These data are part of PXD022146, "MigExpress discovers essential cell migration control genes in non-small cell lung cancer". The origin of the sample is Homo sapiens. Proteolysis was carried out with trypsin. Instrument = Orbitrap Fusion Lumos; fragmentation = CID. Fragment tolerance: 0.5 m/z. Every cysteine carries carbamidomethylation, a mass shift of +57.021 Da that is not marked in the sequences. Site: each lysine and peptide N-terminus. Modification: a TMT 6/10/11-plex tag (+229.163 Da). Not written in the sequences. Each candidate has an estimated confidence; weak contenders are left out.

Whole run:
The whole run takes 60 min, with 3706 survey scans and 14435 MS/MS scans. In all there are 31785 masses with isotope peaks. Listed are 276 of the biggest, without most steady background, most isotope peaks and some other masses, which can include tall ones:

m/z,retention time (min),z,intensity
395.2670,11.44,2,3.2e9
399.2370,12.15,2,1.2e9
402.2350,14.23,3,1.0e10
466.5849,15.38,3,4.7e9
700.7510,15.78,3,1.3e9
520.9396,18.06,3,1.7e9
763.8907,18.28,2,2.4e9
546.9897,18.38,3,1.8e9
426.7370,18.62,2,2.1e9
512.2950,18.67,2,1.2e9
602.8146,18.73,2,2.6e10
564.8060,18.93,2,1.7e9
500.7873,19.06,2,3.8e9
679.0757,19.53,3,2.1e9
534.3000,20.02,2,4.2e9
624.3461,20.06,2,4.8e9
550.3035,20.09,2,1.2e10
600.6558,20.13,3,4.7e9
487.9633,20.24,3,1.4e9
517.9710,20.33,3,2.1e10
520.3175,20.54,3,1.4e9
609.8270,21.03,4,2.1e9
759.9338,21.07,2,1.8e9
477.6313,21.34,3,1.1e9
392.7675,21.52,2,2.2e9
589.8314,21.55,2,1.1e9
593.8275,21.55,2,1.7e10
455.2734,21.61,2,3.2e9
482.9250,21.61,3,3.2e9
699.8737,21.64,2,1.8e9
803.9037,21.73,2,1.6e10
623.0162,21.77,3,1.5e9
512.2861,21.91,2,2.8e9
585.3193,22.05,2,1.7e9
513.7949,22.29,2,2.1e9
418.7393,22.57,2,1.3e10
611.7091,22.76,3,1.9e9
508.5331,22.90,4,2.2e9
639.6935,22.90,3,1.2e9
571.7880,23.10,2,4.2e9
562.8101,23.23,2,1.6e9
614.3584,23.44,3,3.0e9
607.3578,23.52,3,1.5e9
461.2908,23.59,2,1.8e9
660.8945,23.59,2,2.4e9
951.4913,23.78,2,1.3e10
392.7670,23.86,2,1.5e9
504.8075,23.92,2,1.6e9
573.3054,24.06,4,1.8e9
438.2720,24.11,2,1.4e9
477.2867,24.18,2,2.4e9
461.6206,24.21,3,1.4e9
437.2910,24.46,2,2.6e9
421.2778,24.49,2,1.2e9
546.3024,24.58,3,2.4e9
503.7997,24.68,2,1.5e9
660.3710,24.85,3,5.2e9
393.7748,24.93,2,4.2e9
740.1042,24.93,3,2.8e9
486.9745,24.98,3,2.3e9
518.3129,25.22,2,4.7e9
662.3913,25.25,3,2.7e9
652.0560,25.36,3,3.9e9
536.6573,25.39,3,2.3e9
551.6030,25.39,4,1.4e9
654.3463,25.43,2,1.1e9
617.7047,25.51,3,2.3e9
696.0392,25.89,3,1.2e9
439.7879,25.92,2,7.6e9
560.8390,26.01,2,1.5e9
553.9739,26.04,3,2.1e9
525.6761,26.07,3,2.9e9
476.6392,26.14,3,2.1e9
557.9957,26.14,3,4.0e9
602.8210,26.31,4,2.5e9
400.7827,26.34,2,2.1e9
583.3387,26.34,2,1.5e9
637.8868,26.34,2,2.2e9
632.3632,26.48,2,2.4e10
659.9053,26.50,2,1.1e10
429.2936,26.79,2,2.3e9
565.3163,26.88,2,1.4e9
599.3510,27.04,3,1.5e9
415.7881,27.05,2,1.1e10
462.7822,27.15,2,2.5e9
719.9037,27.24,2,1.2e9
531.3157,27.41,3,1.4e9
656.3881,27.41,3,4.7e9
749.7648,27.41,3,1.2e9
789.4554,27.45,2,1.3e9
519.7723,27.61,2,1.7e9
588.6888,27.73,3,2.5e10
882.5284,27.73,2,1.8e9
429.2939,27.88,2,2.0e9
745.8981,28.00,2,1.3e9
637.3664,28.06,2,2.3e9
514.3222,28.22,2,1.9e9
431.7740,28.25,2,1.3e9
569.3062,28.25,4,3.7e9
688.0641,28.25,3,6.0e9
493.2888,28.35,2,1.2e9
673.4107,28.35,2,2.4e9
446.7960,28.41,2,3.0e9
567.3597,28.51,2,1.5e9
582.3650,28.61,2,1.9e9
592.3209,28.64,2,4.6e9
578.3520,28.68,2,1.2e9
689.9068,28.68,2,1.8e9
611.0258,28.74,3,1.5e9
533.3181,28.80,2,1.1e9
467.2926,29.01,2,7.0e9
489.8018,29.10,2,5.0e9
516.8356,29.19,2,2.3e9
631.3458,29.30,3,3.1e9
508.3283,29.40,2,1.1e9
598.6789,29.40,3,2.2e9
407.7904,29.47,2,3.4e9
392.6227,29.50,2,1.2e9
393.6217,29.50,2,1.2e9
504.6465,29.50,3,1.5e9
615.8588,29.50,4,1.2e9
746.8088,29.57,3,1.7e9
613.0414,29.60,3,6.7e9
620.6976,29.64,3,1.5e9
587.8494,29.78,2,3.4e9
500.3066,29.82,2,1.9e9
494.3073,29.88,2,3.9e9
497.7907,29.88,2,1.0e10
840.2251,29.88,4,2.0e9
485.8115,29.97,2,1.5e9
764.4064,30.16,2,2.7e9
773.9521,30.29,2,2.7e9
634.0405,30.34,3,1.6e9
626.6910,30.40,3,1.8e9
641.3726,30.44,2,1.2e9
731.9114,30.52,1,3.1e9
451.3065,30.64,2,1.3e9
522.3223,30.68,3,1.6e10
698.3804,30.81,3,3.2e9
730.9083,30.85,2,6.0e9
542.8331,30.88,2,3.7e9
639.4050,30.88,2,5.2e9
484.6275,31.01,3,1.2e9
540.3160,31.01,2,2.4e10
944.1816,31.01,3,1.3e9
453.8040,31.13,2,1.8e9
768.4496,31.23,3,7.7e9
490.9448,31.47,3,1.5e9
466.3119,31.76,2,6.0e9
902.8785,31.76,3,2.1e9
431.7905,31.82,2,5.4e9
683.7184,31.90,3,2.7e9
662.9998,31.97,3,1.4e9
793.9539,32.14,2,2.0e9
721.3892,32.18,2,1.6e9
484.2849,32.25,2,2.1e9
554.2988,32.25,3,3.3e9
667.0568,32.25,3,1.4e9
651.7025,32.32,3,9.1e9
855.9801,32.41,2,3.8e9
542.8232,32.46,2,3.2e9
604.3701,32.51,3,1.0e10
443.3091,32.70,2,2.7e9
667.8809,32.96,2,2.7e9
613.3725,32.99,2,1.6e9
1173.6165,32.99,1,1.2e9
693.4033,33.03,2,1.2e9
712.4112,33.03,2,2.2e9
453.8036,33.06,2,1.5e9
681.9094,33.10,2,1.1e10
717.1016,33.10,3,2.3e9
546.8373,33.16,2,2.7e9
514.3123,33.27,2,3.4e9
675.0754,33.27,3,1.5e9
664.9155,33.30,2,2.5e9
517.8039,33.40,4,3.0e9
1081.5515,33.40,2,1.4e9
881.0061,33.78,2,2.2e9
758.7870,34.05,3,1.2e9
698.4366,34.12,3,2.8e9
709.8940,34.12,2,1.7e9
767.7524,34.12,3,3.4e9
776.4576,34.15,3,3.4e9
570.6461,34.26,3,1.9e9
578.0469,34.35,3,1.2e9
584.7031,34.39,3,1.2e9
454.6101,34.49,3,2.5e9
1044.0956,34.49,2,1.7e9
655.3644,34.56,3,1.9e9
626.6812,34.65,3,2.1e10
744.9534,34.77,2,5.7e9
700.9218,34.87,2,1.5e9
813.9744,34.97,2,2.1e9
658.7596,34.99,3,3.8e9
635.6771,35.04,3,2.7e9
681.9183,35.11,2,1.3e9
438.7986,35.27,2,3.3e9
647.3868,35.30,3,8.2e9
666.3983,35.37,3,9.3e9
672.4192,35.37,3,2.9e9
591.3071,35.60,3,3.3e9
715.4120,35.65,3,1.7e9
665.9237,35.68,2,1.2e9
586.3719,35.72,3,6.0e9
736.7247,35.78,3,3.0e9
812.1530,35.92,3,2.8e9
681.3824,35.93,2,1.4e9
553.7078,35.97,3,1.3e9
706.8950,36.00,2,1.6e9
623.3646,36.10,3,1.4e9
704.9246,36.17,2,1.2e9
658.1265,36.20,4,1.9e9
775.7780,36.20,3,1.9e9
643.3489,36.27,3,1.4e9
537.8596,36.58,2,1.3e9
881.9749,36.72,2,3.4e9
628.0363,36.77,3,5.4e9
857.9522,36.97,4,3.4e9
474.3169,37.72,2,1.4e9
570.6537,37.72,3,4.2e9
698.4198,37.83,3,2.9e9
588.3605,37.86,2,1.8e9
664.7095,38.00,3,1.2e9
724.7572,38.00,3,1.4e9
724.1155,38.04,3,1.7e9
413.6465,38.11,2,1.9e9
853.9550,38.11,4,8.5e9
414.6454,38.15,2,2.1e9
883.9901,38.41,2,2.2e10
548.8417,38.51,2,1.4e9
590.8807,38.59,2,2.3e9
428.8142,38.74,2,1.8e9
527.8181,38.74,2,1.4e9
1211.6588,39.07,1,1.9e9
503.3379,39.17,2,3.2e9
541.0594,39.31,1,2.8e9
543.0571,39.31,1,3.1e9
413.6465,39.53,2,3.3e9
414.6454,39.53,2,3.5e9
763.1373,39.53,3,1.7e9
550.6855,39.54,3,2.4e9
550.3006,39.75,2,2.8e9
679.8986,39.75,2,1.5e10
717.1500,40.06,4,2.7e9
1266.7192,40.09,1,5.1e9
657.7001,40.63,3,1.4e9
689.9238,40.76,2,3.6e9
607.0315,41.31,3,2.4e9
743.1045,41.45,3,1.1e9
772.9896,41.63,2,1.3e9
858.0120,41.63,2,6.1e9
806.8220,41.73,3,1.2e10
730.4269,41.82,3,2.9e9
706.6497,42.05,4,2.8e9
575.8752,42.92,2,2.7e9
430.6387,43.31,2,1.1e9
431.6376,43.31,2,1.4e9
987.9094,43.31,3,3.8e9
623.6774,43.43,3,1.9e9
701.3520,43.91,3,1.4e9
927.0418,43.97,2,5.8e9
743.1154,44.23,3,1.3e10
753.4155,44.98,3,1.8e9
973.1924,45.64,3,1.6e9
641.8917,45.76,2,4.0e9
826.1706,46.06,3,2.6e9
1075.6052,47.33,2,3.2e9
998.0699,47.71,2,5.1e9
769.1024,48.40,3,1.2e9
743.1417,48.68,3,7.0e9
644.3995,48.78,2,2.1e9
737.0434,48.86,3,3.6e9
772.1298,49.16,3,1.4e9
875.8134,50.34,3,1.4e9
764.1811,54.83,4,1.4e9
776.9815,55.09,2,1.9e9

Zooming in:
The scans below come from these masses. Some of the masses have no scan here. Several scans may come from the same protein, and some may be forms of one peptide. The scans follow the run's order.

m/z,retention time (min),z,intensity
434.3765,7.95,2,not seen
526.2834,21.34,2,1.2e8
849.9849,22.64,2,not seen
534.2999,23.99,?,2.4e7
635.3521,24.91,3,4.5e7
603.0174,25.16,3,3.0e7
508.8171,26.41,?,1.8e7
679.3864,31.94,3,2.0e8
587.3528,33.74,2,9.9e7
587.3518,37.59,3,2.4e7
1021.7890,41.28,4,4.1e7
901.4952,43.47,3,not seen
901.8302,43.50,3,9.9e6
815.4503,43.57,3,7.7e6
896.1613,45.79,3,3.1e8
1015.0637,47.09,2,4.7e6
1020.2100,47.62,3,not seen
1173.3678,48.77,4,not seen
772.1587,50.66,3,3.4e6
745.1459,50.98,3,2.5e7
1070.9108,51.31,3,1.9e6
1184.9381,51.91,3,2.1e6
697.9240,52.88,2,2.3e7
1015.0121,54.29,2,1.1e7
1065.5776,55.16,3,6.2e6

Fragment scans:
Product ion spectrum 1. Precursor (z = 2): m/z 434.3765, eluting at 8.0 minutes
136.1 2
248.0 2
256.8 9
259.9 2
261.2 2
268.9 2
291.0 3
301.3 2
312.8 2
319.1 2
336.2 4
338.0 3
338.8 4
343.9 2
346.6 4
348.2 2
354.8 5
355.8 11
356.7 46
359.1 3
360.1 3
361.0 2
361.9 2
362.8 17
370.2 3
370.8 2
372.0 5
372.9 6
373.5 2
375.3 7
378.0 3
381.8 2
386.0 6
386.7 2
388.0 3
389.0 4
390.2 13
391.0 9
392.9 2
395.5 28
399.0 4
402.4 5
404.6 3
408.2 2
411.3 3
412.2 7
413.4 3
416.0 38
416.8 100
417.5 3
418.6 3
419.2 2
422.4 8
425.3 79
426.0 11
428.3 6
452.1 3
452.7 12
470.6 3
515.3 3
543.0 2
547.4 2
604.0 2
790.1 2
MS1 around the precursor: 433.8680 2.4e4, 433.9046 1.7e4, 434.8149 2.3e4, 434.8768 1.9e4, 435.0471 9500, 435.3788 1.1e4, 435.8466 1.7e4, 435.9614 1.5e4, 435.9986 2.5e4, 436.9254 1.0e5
Peak identities: none
Best hit: unknown

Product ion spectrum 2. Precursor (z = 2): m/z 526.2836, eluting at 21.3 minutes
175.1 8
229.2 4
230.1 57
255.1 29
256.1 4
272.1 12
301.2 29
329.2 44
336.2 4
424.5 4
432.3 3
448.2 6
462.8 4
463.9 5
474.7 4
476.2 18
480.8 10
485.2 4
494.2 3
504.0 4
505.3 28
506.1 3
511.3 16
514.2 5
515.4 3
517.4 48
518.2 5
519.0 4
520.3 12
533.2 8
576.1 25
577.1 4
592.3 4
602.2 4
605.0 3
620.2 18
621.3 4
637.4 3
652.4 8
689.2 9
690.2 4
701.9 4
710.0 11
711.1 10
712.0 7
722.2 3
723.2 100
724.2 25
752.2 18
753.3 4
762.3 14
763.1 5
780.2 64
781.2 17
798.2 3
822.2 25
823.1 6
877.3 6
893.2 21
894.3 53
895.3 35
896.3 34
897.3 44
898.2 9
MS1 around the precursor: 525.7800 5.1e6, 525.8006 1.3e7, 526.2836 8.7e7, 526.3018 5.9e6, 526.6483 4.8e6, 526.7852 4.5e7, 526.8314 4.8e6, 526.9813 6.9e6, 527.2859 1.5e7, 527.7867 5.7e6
Peak identities:
y1 175.1
y2 272.1
y5 576.1
y6 723.2
b1 329.2
b2 476.2
b3 533.2
b4 620.2
b5 780.2
b6 877.3
y2-NH3 255.1
b4-H2O 602.2
b5-H2O 762.3
a1 301.2
a2 448.2
a3 505.3
a4 592.3
a5 752.2
prec-H2O++ 517.4
y5 M+1 577.1
b4 M+1 621.3
y6 M+1 724.2
b5-H2O M+1 763.1
b5 M+1 781.2
Best hit: VFGSCPR (confident, 99%)

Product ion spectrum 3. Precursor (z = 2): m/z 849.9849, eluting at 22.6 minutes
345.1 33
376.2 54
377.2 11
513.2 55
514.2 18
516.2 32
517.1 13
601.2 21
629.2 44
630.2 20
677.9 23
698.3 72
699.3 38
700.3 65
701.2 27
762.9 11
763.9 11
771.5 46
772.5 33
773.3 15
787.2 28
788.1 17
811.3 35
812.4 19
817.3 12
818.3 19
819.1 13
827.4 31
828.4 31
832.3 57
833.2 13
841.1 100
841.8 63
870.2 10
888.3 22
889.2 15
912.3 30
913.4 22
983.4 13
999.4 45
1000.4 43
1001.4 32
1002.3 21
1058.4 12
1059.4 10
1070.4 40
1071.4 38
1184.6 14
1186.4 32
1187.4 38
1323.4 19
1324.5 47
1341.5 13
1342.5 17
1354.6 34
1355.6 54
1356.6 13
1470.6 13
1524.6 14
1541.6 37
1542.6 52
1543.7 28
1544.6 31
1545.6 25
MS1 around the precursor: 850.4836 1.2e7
Peak identities:
y1 376.2
y2 513.2
y4 698.3
y5 811.3
y6 912.3
y7 999.4
y8 1070.4
y11 1354.6
y11++ 677.9
b1 345.1
b3 516.2
b4 629.2
b5 700.3
b6 787.2
b7 888.3
b9 1058.4
b10 1186.4
b11 1323.4
b7-H2O 870.2
b8-H2O 983.4
a4 601.2
prec-H2O++ 841.1
prec-NH3++ 841.8
y1 M+1 377.2
y2 M+1 514.2
b3 M+1 517.1
b4 M+1 630.2
y4 M+1 699.3
b5 M+1 701.2
b6 M+1 788.1
y5 M+1 812.4
b7 M+1 889.2
y6 M+1 913.4
Best hit: DGNLASTLGQHK (confident, 99%)

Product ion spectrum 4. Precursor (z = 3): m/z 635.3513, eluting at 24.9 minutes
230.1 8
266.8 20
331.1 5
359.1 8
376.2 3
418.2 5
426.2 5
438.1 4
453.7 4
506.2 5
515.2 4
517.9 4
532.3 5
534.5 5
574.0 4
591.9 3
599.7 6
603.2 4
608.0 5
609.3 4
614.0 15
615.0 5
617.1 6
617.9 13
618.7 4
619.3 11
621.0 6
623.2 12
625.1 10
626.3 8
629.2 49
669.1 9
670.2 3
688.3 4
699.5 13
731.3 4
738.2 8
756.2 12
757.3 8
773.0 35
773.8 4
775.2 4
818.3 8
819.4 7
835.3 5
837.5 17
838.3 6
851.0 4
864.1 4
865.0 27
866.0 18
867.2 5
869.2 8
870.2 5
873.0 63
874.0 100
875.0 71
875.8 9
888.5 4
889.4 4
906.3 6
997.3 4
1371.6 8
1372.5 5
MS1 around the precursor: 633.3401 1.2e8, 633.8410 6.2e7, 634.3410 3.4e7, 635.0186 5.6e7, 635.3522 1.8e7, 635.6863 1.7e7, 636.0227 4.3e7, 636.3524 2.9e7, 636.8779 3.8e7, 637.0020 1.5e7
Peak identities:
y2 532.3
y2++ 266.8
y5 835.3
y5++ 418.2
y6 906.3
y6++ 453.7
y7++ 517.9
y9++ 617.9
y10++ 699.5
y11++ 773.0
b1 359.1
b2 506.2
b3 669.1
b4 756.2
b5 869.2
b6 997.3
b10 1371.6
b11++ 865.0
y2-NH3 515.2
y4-NH3 731.3
y5-NH3 818.3
b4-H2O 738.2
prec-H2O+++ 629.2
b3 M+1 670.2
b5 M+1 870.2
b10 M+1 1372.5
Best hit: EFYSLQASSEKR at M+1 (confident, 99%)

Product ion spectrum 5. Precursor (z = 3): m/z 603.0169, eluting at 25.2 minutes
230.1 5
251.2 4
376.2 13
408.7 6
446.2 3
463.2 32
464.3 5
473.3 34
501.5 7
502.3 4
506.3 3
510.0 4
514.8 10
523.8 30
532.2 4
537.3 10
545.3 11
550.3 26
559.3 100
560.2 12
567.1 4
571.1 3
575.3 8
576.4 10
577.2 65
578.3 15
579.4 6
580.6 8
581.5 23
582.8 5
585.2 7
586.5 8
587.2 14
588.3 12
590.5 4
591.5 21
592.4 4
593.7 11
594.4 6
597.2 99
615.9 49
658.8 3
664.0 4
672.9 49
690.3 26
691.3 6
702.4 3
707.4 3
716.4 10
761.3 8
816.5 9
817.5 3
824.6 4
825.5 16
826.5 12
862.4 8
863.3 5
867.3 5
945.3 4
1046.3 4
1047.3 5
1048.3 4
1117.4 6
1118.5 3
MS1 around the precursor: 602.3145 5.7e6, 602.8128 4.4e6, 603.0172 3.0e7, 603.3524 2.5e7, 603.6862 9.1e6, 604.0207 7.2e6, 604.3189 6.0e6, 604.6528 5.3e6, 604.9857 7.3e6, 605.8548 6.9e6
Peak identities:
y1 376.2
y2 463.2
y3 577.2
y4 690.3
y5 761.3
y6 862.4
b2++ 251.2
b5 816.5
b5++ 408.7
b6 945.3
b7 1046.3
b7++ 523.8
b8 1117.4
b8++ 559.3
b9++ 615.9
b10++ 672.9
b11++ 716.4
y2-NH3 446.2
b3-NH3 585.2
b7-H2O++ 514.8
b8-H2O++ 550.3
b6++ or a2 473.3
prec-H2O+++ 597.2
y2 M+1 464.3
y3 M+1 578.3
y4 M+1 691.3
b5 M+1 817.5
y6 M+1 863.3
b8 M+1 1118.5
Best hit: RDTTLETALNSK (confident, 99%)

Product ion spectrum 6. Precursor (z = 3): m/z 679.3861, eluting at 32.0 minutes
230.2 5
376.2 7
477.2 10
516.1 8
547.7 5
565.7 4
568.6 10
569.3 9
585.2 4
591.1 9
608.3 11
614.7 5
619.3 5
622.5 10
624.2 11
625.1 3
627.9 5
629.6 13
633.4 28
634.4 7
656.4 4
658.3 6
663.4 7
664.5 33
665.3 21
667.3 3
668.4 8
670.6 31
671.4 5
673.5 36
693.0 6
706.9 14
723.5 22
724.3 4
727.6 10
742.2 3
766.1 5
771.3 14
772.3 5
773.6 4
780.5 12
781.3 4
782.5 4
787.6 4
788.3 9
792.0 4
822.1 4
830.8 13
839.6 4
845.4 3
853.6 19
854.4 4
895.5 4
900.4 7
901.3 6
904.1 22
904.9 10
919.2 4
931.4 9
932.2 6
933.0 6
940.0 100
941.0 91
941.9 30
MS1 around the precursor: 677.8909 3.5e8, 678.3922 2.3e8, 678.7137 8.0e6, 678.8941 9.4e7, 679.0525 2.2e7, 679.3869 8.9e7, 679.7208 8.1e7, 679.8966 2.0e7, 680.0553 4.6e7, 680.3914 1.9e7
Peak identities:
y1 376.2
y2 477.2
y3 624.2
y4 771.3
y5 900.4
y6++ 629.6
y8++ 723.5
y9++ 788.3
y10++ 853.6
b3 591.1
b6++ 568.6
b7++ 633.4
b8++ 706.9
b9++ 780.5
b10++ 830.8
prec-H2O+++ 673.5
y3 M+1 625.1
y4 M+1 772.3
Best hit: TMESTKEFFTK (confident, 99%)

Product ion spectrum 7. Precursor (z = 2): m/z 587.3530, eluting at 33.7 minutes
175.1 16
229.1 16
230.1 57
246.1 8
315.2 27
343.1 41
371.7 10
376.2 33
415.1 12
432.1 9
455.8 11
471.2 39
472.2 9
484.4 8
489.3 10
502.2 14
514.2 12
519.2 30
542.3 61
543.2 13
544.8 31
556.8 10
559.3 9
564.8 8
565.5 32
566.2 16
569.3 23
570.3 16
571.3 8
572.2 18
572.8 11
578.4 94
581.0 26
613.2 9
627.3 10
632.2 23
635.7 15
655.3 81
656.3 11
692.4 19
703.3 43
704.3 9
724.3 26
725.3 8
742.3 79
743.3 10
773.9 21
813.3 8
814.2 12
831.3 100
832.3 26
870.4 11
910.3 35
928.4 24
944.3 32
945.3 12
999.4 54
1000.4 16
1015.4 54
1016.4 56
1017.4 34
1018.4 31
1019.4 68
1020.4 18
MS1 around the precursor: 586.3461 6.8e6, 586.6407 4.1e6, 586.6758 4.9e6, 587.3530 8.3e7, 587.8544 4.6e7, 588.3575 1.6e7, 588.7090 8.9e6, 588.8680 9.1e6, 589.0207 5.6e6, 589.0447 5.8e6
Peak identities:
y1 175.1
y2 246.1
y3 432.1
y4 519.2
y5 632.2
y6 703.3
y7 831.3
b1 343.1
b2 471.2
b3 542.3
b4 655.3
b5 742.3
b6 928.4
b7 999.4
y3-NH3 415.1
y7-H2O 813.3
b5-H2O 724.3
a1 315.2
a3 514.2
a4 627.3
prec-H2O++ 578.4
b2 M+1 472.2
b3 M+1 543.2
b4 M+1 656.3
y6 M+1 704.3
b5 M+1 743.3
y7 M+1 832.3
b7 M+1 1000.4
Best hit: LQAISWAR (confident, 99%)

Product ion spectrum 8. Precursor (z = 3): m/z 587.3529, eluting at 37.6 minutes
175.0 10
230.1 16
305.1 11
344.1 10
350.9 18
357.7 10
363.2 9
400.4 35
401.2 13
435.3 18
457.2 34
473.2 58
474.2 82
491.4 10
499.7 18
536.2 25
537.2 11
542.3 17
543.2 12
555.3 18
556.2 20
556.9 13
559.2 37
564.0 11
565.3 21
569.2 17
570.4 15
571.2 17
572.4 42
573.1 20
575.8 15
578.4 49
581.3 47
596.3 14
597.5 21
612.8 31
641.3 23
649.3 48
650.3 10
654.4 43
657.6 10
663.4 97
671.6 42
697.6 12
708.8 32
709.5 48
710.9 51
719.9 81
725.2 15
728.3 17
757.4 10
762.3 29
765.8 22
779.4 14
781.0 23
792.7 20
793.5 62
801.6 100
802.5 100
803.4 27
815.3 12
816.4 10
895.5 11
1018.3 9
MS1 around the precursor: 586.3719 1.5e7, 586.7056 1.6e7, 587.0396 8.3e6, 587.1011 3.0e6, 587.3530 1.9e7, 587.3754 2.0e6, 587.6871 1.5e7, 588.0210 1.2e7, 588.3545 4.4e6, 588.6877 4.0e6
Peak identities:
y1 175.0
y4 536.2
y5 649.3
y6 762.3
y11++ 708.8
y11+++ 473.2
b1 344.1
b2 457.2
b6++ 499.7
b7++ 556.2
b8++ 612.8
b9++ 663.4
b10++ 719.9
b11++ 793.5
y2-NH3 305.1
b3-NH3 596.3
b4-NH3 725.2
y3 or y10+++ 435.3
prec-H2O+++ 581.3
y4 M+1 537.2
y5 M+1 650.3
Best hit: NIREQQILTLFR (confident, 99%)

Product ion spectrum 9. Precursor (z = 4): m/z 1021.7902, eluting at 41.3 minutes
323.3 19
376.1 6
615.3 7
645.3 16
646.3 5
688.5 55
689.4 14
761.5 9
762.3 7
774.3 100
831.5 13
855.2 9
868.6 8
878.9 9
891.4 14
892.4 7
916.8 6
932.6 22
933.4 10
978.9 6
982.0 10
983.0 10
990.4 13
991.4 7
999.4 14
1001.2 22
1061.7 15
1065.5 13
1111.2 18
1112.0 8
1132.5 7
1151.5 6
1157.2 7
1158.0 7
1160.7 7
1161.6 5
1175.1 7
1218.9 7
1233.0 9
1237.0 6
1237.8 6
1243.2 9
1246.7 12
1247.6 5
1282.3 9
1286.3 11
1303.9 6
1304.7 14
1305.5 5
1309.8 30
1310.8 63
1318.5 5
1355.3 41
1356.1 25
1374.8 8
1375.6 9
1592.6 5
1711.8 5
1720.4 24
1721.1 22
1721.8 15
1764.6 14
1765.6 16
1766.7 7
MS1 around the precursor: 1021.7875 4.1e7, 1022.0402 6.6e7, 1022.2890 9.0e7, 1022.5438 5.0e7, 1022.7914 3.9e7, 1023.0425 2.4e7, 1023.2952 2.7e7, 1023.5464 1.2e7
Peak identities:
y1 376.1
y3 645.3
y3++ 323.3
y10 1375.6
y10++ 688.5
y14++ 868.6
y16++ 932.6
y17++ 982.0
y18++ 1160.7
y18+++ 774.3
y20++ 1246.7
y20+++ 831.5
y21++ 1282.3
y21+++ 855.2
y22+++ 878.9
y23+++ 916.8
y24+++ 978.9
y26+++ 1065.5
y28+++ 1157.2
y31+++ 1233.0
b5 615.3
b7 891.4
b8 990.4
b12++ 761.5
b13 1592.6
b15 1764.6
b16++ 1061.7
b17++ 1111.2
b19++ 1175.1
b20++ 1218.9
b23++ 1355.3
b30++ 1720.4
b32+++ 1237.0
y20-H2O++ 1237.8
y23++ or b24-H2O++ 1374.8
y3 M+1 646.3
b7 M+1 892.4
b8 M+1 991.4
b15 M+1 1765.6
Best hit: GTGGIFEVCWNAAGDKVGASASDGSVCVLDLRK (confident, 99%)

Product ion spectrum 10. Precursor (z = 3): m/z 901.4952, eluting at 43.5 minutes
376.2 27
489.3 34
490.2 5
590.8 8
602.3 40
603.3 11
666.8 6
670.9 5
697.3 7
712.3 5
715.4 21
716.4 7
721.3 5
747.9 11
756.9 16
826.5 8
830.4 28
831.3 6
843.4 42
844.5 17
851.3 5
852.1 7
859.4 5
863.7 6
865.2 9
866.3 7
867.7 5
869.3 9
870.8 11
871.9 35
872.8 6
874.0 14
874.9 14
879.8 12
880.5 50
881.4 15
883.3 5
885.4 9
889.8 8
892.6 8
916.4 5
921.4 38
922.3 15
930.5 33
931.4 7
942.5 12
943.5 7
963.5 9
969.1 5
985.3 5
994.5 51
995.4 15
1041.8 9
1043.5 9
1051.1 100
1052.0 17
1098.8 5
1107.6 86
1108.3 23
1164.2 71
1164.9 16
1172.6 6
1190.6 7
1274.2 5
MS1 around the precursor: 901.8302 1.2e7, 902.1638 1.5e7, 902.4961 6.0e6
Peak identities:
y1 376.2
y2 489.3
y3 602.3
y4 715.4
y5 843.4
y6 942.5
y7 1043.5
y8 1190.6
b6 851.3
b9++ 590.8
b10++ 670.9
b11++ 721.3
b12++ 756.9
b13++ 830.4
b14++ 880.5
b15++ 930.5
b16++ 994.5
b17++ 1051.1
b18++ 1107.6
b19++ 1164.2
y8-H2O 1172.6
y13-H2O++ 874.0
b11-H2O++ 712.3
b12-H2O++ 747.9
b14-H2O++ 871.9
b16-H2O++ 985.3
b15-H2O++ or b7-NH3 921.4
y2 M+1 490.2
y3 M+1 603.3
y4 M+1 716.4
y5 M+1 844.5
y6 M+1 943.5
Best hit: ALHQGDSLECTAM(ox)TVQILLK (confident, 99%)

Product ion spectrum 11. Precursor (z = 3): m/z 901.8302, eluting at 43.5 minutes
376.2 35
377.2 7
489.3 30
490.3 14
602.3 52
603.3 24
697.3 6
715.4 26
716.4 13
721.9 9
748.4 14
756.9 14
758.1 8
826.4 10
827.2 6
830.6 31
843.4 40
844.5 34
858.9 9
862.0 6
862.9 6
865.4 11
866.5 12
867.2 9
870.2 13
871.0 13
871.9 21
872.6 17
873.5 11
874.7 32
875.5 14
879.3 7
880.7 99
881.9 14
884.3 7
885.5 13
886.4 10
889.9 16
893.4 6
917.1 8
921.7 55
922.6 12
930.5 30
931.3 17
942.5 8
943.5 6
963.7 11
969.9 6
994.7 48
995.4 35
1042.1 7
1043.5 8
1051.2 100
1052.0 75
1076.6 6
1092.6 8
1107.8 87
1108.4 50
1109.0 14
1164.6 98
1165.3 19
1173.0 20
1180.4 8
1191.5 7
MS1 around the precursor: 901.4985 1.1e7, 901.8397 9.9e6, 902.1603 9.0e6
Peak identities:
y1 376.2
y2 489.3
y3 602.3
y4 715.4
y5 843.4
y6 942.5
y7 1043.5
y12++ 826.4
y17++ 1076.6
b9 1180.4
b12++ 756.9
b13++ 830.6
b14++ 880.7
b15++ 930.5
b16++ 994.7
b17++ 1051.2
b18++ 1107.8
b19++ 1164.6
b14-H2O++ 871.9
b17-H2O++ 1042.1
y1 M+1 377.2
y3 M+1 603.3
y4 M+1 716.4
y6 M+1 943.5
Best hit: ALHQGDSLECTAM(ox)TVQILLK at M+1 (confident, 98%)

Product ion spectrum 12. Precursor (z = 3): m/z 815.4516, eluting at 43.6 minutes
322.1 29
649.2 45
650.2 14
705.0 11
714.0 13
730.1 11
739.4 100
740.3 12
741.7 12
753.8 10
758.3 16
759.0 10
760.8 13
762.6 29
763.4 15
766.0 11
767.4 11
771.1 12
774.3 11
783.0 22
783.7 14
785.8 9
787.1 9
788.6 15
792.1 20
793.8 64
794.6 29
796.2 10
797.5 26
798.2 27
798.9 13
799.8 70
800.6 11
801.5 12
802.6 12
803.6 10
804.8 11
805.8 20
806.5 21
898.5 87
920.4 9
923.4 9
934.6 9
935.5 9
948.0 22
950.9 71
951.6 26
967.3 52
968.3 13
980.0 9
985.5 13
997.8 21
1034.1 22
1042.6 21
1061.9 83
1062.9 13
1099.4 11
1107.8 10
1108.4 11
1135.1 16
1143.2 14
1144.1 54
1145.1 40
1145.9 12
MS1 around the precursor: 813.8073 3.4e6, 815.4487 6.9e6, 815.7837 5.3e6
Peak identities:
y2 322.1
y5 649.2
y8 920.4
y16++ 1042.6
b6 967.3
b12++ 898.5
b13++ 948.0
b14++ 997.8
b15++ 1061.9
y11++ or b4 739.4
y5 M+1 650.2
b6 M+1 968.3
Best hit: MSQYLDSLKVGDVVEFR (confident, 99%)

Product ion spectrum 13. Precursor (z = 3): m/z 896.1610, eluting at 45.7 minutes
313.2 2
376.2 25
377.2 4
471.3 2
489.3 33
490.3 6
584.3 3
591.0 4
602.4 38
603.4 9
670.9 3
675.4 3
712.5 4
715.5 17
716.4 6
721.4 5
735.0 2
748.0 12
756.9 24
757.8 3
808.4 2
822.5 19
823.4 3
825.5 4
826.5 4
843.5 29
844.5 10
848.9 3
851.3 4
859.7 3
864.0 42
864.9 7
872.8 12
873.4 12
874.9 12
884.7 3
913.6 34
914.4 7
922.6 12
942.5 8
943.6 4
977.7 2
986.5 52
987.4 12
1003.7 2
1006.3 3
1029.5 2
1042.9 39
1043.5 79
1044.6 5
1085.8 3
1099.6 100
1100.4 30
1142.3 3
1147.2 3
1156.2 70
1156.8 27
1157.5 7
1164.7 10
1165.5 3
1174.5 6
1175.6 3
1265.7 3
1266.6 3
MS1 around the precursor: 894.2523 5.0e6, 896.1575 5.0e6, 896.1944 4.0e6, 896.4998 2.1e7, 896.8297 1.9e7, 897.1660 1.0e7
Relative to scan 10, this peptide measures about 16.00 Da lighter. Shared peaks include scan 10's b11++, b12++, y1, y2, y3, y4, y5 and y6. Moved by the same mass, divided by the ion's charge: that scan's b13++ to 822.5, b14++ to 872.8, b15++ to 922.6, b16++ to 986.5, b17++ to 1042.9.
Peak identities:
y1 376.2
y2 489.3
y3 602.4
y4 715.5
y5 843.5
y6 942.5
y13++ 874.9
b6 851.3
b10++ 670.9
b11++ 721.4
b12++ 756.9
b13++ 822.5
b14++ 872.8
b15++ 922.6
b16++ 986.5
b17++ 1042.9
b18++ 1099.6
b19++ 1156.2
y2-H2O 471.3
y3-H2O 584.3
y5-H2O 825.5
b12-H2O++ 748.0
b14-H2O++ 864.0
b15-H2O++ 913.6
y1 M+1 377.2
y2 M+1 490.3
y3 M+1 603.4
y4 M+1 716.4
y5 M+1 844.5
y6 M+1 943.6
Best hit: ALHQGDSLECTAMTVQILLK (confident, 99%)

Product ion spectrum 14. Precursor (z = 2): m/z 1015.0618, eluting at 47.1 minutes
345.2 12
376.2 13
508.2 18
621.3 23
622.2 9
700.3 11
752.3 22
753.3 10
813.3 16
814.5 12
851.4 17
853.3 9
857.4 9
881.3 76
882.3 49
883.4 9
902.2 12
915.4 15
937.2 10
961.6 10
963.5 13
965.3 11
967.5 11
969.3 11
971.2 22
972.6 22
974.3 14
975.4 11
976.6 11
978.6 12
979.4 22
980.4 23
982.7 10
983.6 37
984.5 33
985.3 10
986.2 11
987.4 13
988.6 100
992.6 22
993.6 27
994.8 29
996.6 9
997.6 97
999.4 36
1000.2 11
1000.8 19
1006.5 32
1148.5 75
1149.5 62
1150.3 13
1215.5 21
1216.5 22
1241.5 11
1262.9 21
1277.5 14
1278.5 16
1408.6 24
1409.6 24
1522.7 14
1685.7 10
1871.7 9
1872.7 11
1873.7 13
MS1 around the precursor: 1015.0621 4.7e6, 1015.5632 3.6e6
Peak identities:
y1 376.2
y5 851.4
y8 1148.5
y9 1277.5
y10 1408.6
b1 345.2
b2 508.2
b3 621.3
b4 752.3
b5 881.3
b11-H2O 1522.7
a5 853.3
prec-H2O++ 1006.5
b3 M+1 622.2
b4 M+1 753.3
b5 M+1 882.3
y8 M+1 1149.5
y10 M+1 1409.6
Best hit: DYIMEPSIFNTLK (confident, 99%)

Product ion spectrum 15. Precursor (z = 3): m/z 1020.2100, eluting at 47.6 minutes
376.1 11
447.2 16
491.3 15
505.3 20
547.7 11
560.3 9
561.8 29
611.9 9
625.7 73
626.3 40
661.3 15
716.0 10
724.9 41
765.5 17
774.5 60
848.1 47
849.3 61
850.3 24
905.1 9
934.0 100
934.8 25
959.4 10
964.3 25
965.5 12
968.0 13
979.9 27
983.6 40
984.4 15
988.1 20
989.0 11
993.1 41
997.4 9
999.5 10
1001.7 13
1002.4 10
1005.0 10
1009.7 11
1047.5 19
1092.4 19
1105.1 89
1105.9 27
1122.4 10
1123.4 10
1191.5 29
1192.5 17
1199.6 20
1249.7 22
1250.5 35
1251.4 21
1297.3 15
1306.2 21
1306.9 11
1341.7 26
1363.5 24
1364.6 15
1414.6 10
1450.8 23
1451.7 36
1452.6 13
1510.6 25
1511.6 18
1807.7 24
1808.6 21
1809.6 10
Peak identities:
y1 376.1
y2 447.2
y3 560.3
y4 661.3
y6 849.3
y7 964.3
y8 1092.4
y9 1191.5
y11 1363.5
y12 1510.6
y15 1807.7
b9++ 626.3
b12++ 774.5
b13++ 848.1
b15++ 934.0
b16++ 983.6
b18++ 1105.1
b21++ 1250.5
b22++ 1306.9
y16-H2O++ 959.4
b20++ or y20-H2O++ 1199.6
y6 M+1 850.3
y7 M+1 965.5
y9 M+1 1192.5
y11 M+1 1364.6
y12 M+1 1511.6
y15 M+1 1808.6
Best hit: AADRGYFIQPTVFGDVQDGMTIAK (confident, 99%)

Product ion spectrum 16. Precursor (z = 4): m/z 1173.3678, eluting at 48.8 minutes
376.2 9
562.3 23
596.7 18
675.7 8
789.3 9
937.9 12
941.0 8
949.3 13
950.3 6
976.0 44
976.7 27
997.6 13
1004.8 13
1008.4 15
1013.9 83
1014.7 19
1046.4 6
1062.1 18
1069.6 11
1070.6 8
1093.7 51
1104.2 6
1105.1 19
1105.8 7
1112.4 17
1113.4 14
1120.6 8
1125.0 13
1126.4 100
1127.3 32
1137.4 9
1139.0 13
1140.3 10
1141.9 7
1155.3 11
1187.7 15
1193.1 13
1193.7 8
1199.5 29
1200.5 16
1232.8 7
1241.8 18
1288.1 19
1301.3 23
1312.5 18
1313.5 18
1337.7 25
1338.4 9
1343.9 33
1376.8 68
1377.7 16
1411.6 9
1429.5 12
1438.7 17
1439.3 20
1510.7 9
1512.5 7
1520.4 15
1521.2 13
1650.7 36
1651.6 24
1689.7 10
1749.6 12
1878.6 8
Peak identities:
y1 376.2
y2 562.3
y4 789.3
y5 949.3
y6 1112.4
y7 1199.5
y8 1312.5
y9 1411.6
y12 1650.7
b6++ 596.7
b8++ 675.7
b12++ 941.0
b13++ 997.6
b14++ 1062.1
b18++ 1288.1
b19++ 1337.7
b20+++ 937.9
b21+++ 976.0
b22++ 1520.4
b22+++ 1013.9
b23+++ 1046.4
b25+++ 1093.7
b26++ 1689.7
b31+++ 1343.9
b32+++ 1376.8
b33+++ 1438.7
b15++ or b26+++ 1126.4
b9 or y24++ 1510.7
y28++ or b11-H2O 1749.6
y5 M+1 950.3
y6 M+1 1113.4
y7 M+1 1200.5
y8 M+1 1313.5
y12 M+1 1651.6
Best hit: TQNFKDSACCPLLEQPNIVHDLPAAVLSYCQVWK at M+1 (confident, 98%)

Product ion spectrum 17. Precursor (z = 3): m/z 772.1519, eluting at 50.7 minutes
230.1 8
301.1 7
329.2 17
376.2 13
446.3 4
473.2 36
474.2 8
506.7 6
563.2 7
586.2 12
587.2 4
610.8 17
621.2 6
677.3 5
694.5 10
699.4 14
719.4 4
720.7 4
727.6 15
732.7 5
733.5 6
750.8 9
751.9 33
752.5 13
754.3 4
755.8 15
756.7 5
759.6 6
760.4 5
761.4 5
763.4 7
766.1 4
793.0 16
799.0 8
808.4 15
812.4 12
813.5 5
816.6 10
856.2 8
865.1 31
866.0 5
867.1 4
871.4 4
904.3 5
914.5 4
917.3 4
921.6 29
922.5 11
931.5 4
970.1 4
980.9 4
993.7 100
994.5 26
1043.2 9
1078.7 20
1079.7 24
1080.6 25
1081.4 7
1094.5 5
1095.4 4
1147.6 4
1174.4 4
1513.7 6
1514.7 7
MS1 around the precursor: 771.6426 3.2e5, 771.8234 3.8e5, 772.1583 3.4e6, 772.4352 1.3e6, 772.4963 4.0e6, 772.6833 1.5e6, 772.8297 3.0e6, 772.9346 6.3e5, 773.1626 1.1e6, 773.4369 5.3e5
Peak identities:
y1 376.2
y2 473.2
y3 586.2
y4 699.4
y5 812.4
y13++ 993.7
b1 329.2
b6 917.3
b8++ 694.5
b9++ 751.9
b10++ 808.4
b11++ 865.1
b12++ 921.6
b13++ 970.1
b7-H2O++ 506.7
a1 301.1
prec-H2O+++ 766.1
y2 M+1 474.2
y3 M+1 587.2
y5 M+1 813.5
Best hit: VPFSQEIKDLILPK (confident, 99%)

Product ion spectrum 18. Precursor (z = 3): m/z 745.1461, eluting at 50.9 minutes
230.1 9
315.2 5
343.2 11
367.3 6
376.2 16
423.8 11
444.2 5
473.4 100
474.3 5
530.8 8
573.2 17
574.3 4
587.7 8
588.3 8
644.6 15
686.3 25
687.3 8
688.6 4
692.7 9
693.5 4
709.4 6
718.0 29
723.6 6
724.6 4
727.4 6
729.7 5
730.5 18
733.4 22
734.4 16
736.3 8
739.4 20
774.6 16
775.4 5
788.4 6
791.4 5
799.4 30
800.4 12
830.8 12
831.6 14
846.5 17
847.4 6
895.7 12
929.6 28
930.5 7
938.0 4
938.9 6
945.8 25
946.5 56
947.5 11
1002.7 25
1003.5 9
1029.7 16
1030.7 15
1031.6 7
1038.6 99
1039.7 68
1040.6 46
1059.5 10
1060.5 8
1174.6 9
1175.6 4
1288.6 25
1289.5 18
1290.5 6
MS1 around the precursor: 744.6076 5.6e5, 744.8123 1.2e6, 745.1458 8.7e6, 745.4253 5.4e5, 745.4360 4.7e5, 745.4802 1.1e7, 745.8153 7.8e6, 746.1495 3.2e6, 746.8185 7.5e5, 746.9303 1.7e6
Peak identities:
y1 376.2
y2 733.4
y2++ 367.3
y3 846.5
y6 1174.6
y8++ 718.0
y9++ 774.6
y10++ 830.8
y11++ 895.7
b1 343.2
b2 444.2
b3 573.2
b4 686.3
b5 799.4
b6 946.5
b7 1059.5
b9 1288.6
b12++ 929.6
a1 315.2
y4++ or b6++ 473.4
y5++ or b7++ 530.8
y7++ or b9++ 644.6
y4 or y12++ 945.8
prec-H2O+++ 739.4
b3 M+1 574.3
b4 M+1 687.3
b5 M+1 800.4
y3 M+1 847.4
b6 M+1 947.5
b7 M+1 1060.5
y6 M+1 1175.6
b9 M+1 1289.5
Best hit: LTEIIFLNDVIKK (confident, 99%)

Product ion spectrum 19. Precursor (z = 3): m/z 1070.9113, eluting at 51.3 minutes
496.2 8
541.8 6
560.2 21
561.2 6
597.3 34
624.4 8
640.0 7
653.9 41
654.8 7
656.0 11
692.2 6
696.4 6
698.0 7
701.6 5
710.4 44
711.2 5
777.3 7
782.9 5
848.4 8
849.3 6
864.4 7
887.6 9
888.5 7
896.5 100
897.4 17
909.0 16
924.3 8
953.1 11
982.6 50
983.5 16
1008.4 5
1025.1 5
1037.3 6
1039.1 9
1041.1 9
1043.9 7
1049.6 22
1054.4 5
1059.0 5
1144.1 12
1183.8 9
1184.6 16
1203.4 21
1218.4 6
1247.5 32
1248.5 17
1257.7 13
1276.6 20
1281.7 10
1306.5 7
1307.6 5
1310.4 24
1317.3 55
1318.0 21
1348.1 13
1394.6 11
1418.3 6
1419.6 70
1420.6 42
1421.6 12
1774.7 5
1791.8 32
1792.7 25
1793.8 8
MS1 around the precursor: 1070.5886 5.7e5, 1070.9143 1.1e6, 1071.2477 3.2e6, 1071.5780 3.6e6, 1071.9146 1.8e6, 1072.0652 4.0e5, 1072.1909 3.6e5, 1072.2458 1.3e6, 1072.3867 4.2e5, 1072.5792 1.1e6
Peak identities:
y4 777.3
y5 924.3
y6 1037.3
y8 1247.5
y8++ 624.4
y9 1394.6
y9++ 698.0
y12 1791.8
y12++ 896.5
y13++ 953.1
b2 496.2
b4 692.2
b6 848.4
b7 1008.4
b9++ 597.3
b10 1306.5
b10++ 653.9
b11 1419.6
b11++ 710.4
b14++ 909.0
b15++ 982.6
b18++ 1144.1
b20++ 1281.7
b21++ 1317.3
b22++ 1418.3
y2-H2O 560.2
y12-NH3 1774.7
y8 M+1 1248.5
b10 M+1 1307.6
b11 M+1 1420.6
y12 M+1 1792.7
Best hit: HEPVGVCGQIIPWNFPLLM(ox)QAW(ox)K (fairly confident, 90%)

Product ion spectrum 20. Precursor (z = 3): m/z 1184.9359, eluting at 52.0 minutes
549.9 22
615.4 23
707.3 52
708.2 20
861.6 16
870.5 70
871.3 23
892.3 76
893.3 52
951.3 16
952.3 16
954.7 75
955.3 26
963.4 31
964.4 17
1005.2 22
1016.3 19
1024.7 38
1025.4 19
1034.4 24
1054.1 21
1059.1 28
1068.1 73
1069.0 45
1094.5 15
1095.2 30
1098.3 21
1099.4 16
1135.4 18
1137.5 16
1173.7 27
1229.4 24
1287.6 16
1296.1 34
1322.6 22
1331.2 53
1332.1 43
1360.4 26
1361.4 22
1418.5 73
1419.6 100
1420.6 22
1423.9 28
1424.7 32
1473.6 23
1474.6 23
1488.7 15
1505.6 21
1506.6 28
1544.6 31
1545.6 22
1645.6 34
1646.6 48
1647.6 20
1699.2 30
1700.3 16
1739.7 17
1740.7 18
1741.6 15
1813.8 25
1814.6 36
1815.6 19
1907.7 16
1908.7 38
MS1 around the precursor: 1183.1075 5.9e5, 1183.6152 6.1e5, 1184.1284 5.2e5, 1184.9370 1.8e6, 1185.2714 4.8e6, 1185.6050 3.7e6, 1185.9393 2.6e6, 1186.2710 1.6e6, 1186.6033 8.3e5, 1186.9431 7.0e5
Peak identities:
y5 892.3
y6 963.4
y7 1034.4
y8 1135.4
y10 1418.5
y11 1505.6
y13 1739.7
y13++ 870.5
y15 1907.7
y15++ 954.7
y16++ 1005.2
y23++ 1423.9
b4 707.3
b6 951.3
b7 1098.3
b8 1229.4
b8++ 615.4
b9 1360.4
b10 1473.6
b11 1544.6
b12 1645.6
b14 1813.8
b16++ 1024.7
b17++ 1068.1
b21++ 1296.1
b22++ 1331.2
b17-H2O++ 1059.1
b22-NH3++ or b22-H2O++ 1322.6
y24++ or y11-NH3 1488.7
b4 M+1 708.2
y5 M+1 893.3
y6 M+1 964.4
b7 M+1 1099.4
b9 M+1 1361.4
b10 M+1 1474.6
b11 M+1 1545.6
y13 M+1 1740.7
Best hit: SNFEPFFMMIATPAPHSPWTAAPQYQK (confident, 99%)

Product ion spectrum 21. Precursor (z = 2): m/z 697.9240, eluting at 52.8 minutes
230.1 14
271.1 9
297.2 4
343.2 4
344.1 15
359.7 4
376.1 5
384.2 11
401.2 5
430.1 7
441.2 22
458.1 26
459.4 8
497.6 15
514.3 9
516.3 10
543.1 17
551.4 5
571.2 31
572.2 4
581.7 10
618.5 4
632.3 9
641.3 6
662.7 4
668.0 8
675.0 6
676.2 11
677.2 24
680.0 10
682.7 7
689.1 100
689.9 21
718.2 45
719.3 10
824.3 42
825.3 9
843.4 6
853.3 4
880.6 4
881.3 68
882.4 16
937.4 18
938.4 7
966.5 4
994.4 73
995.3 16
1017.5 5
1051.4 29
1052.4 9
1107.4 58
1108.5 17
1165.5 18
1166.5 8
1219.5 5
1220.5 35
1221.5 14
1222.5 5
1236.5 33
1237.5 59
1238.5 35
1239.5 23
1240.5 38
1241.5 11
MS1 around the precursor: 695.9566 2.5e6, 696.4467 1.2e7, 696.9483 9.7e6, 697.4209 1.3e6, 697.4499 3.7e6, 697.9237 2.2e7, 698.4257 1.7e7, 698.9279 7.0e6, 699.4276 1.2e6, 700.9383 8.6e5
Peak identities:
y3 401.2
y4 514.3
y5 677.2
y6 824.3
y7 937.4
y8 1051.4
b1 344.1
b2 458.1
b3 571.2
b4 718.2
b5 881.3
b6 994.4
b7 1107.4
b8 1220.5
y3-NH3 384.2
b2-NH3 441.2
a2 430.1
a3 543.1
a5 853.3
prec-H2O++ 689.1
b3 M+1 572.2
b4 M+1 719.3
y6 M+1 825.3
b5 M+1 882.4
y7 M+1 938.4
b6 M+1 995.3
y8 M+1 1052.4
b7 M+1 1108.5
b8 M+1 1221.5
Best hit: NNIFYILLR (confident, 99%)

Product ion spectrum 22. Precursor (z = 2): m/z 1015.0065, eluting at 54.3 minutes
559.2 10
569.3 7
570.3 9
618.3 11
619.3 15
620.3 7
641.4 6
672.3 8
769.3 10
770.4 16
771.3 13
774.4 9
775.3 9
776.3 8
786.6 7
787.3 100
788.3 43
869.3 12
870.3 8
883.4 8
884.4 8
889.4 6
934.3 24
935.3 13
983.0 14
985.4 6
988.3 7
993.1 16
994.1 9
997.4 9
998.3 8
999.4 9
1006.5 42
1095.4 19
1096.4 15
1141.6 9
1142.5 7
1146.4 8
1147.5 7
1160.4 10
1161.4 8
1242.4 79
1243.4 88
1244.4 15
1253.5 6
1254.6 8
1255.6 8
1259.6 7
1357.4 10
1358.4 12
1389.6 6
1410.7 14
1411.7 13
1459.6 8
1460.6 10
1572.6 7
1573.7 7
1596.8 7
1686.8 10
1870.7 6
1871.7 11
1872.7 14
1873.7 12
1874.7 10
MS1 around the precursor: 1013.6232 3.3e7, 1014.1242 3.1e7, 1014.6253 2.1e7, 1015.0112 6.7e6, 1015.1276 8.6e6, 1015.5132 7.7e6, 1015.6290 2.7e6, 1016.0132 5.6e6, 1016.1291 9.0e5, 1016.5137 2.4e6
Peak identities:
y7 869.3
y8 998.3
y9 1095.4
y10 1242.4
y11 1357.4
b4 559.2
b5 672.3
b6 787.3
b7 934.3
b9 1160.4
b6-H2O 769.3
b6-NH3 770.4
b6 M+1 788.3
y7 M+1 870.3
b7 M+1 935.3
y9 M+1 1096.4
b9 M+1 1161.4
Best hit: GNGTIDFPEFLTMMAR (leaning, 65%)

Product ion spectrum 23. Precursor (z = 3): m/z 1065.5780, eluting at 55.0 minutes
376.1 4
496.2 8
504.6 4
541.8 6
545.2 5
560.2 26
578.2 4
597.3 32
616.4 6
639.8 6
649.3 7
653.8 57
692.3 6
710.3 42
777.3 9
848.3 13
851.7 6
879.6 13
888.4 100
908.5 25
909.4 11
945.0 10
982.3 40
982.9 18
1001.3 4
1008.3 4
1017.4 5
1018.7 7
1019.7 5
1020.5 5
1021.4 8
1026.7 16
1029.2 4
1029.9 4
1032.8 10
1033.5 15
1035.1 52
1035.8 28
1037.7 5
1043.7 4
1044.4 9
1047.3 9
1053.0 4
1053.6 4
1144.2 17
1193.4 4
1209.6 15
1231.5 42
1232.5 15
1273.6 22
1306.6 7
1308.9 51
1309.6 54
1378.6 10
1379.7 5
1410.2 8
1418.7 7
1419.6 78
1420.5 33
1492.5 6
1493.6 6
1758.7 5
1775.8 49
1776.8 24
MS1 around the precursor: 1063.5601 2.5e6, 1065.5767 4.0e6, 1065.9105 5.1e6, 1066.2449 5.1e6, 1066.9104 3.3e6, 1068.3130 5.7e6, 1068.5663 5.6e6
Relative to scan 19, this peptide measures about 16.00 Da lighter. The peaks in common include scan 19's b9++, b10, b10++, b11, b11++, b15++, b18++ and y4. Moved by the same mass, divided by the ion's charge: that scan's b20++ to 1273.6, b21++ to 1309.6, b22++ to 1410.2, y6 to 1021.4, y8 to 1231.5.
Peak identities:
y1 376.1
y2 578.2
y3 649.3
y4 777.3
y6 1021.4
y8 1231.5
y8++ 616.4
y9 1378.6
y10 1492.5
y12 1775.8
y12++ 888.4
y13++ 945.0
y14++ 1001.3
b2 496.2
b4 692.3
b6 848.3
b7 1008.3
b7++ 504.6
b9 1193.4
b9++ 597.3
b10 1306.6
b10++ 653.8
b11 1419.6
b11++ 710.3
b13++ 851.7
b15++ 982.3
b18++ 1144.2
b19++ 1209.6
b20++ 1273.6
b21++ 1309.6
b22++ 1410.2
y2-H2O 560.2
y12-NH3 1758.7
y5 or b14++ 908.5
y8 M+1 1232.5
y9 M+1 1379.7
b11 M+1 1420.5
y10 M+1 1493.6
y12 M+1 1776.8
Best hit: HEPVGVCGQIIPWNFPLLMQAW(ox)K (confident, 98%)

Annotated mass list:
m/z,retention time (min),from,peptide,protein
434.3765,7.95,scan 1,unlabelled,-
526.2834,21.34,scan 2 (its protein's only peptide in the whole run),VFGSCPR,PSMG1 (rests on one peptide)
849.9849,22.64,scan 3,DGNLASTLGQHK,TBL1XR1 (or a close relative)
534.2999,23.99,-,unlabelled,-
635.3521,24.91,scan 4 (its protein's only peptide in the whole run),EFYSLQASSEKR at M+1,PIBF1 (rests on one peptide)
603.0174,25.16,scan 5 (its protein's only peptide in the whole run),RDTTLETALNSK,SMARCA2 (rests on one peptide)
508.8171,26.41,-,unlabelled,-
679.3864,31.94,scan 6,TMESTKEFFTK,UAP1
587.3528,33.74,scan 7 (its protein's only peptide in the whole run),LQAISWAR,CTPS2 (rests on one peptide)
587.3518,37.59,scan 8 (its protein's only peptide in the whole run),NIREQQILTLFR,LACTB2 (rests on one peptide)
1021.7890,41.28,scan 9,GTGGIFEVCWNAAGDKVGASASDGSVCVLDLRK,TBL1XR1
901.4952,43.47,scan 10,ALHQGDSLECTAM(ox)TVQILLK,COPE
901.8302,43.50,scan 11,ALHQGDSLECTAM(ox)TVQILLK at M+1,COPE
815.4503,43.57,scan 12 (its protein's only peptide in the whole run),MSQYLDSLKVGDVVEFR,CYB5R1 (rests on one peptide)
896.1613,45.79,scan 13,ALHQGDSLECTAMTVQILLK,COPE
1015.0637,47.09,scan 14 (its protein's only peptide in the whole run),DYIMEPSIFNTLK,NELFCD (rests on one peptide)
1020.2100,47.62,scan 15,AADRGYFIQPTVFGDVQDGMTIAK,ALDH2
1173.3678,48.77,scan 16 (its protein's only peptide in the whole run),TQNFKDSACCPLLEQPNIVHDLPAAVLSYCQVWK at M+1,PSMG1 (rests on one peptide)
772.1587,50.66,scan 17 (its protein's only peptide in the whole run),VPFSQEIKDLILPK,PI4K2A (rests on one peptide)
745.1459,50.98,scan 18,LTEIIFLNDVIKK,POLR3A
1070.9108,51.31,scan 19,HEPVGVCGQIIPWNFPLLM(ox)QAW(ox)K,ALDH2
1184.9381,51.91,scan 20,SNFEPFFMMIATPAPHSPWTAAPQYQK,GNS
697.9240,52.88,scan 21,NNIFYILLR,POLR3A
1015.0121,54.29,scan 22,GNGTIDFPEFLTMMAR (uncertain),"CALM1, if the peptide is right"
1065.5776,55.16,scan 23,HEPVGVCGQIIPWNFPLLMQAW(ox)K,ALDH2

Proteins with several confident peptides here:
- Scans 2 and 16: 2 peptides of Proteasome assembly chaperone 1 (PSMG1, O95456). These scans cover residues 153-159 and 194-227 of its 288 residues.
- Scans 3 and 9: 2 peptides of F-box-like/WD repeat-containing protein TBL1XR1 (TBL1XR1, Q9BZK7). These scans cover residues 255-266 and 482-514 of its 514 residues. 1 of the peptides could also come from a close relative.
- Scans 15, 19 and 23: 2 peptides of Aldehyde dehydrogenase, mitochondrial (ALDH2, P05091). These scans cover residues 173-195 and 391-414 of its 517 residues.
- Scans 18 and 21: 2 peptides of DNA-directed RNA polymerase III subunit RPC1 (POLR3A, O14802). These scans cover residues 283-295 and 661-669 of its 1390 residues.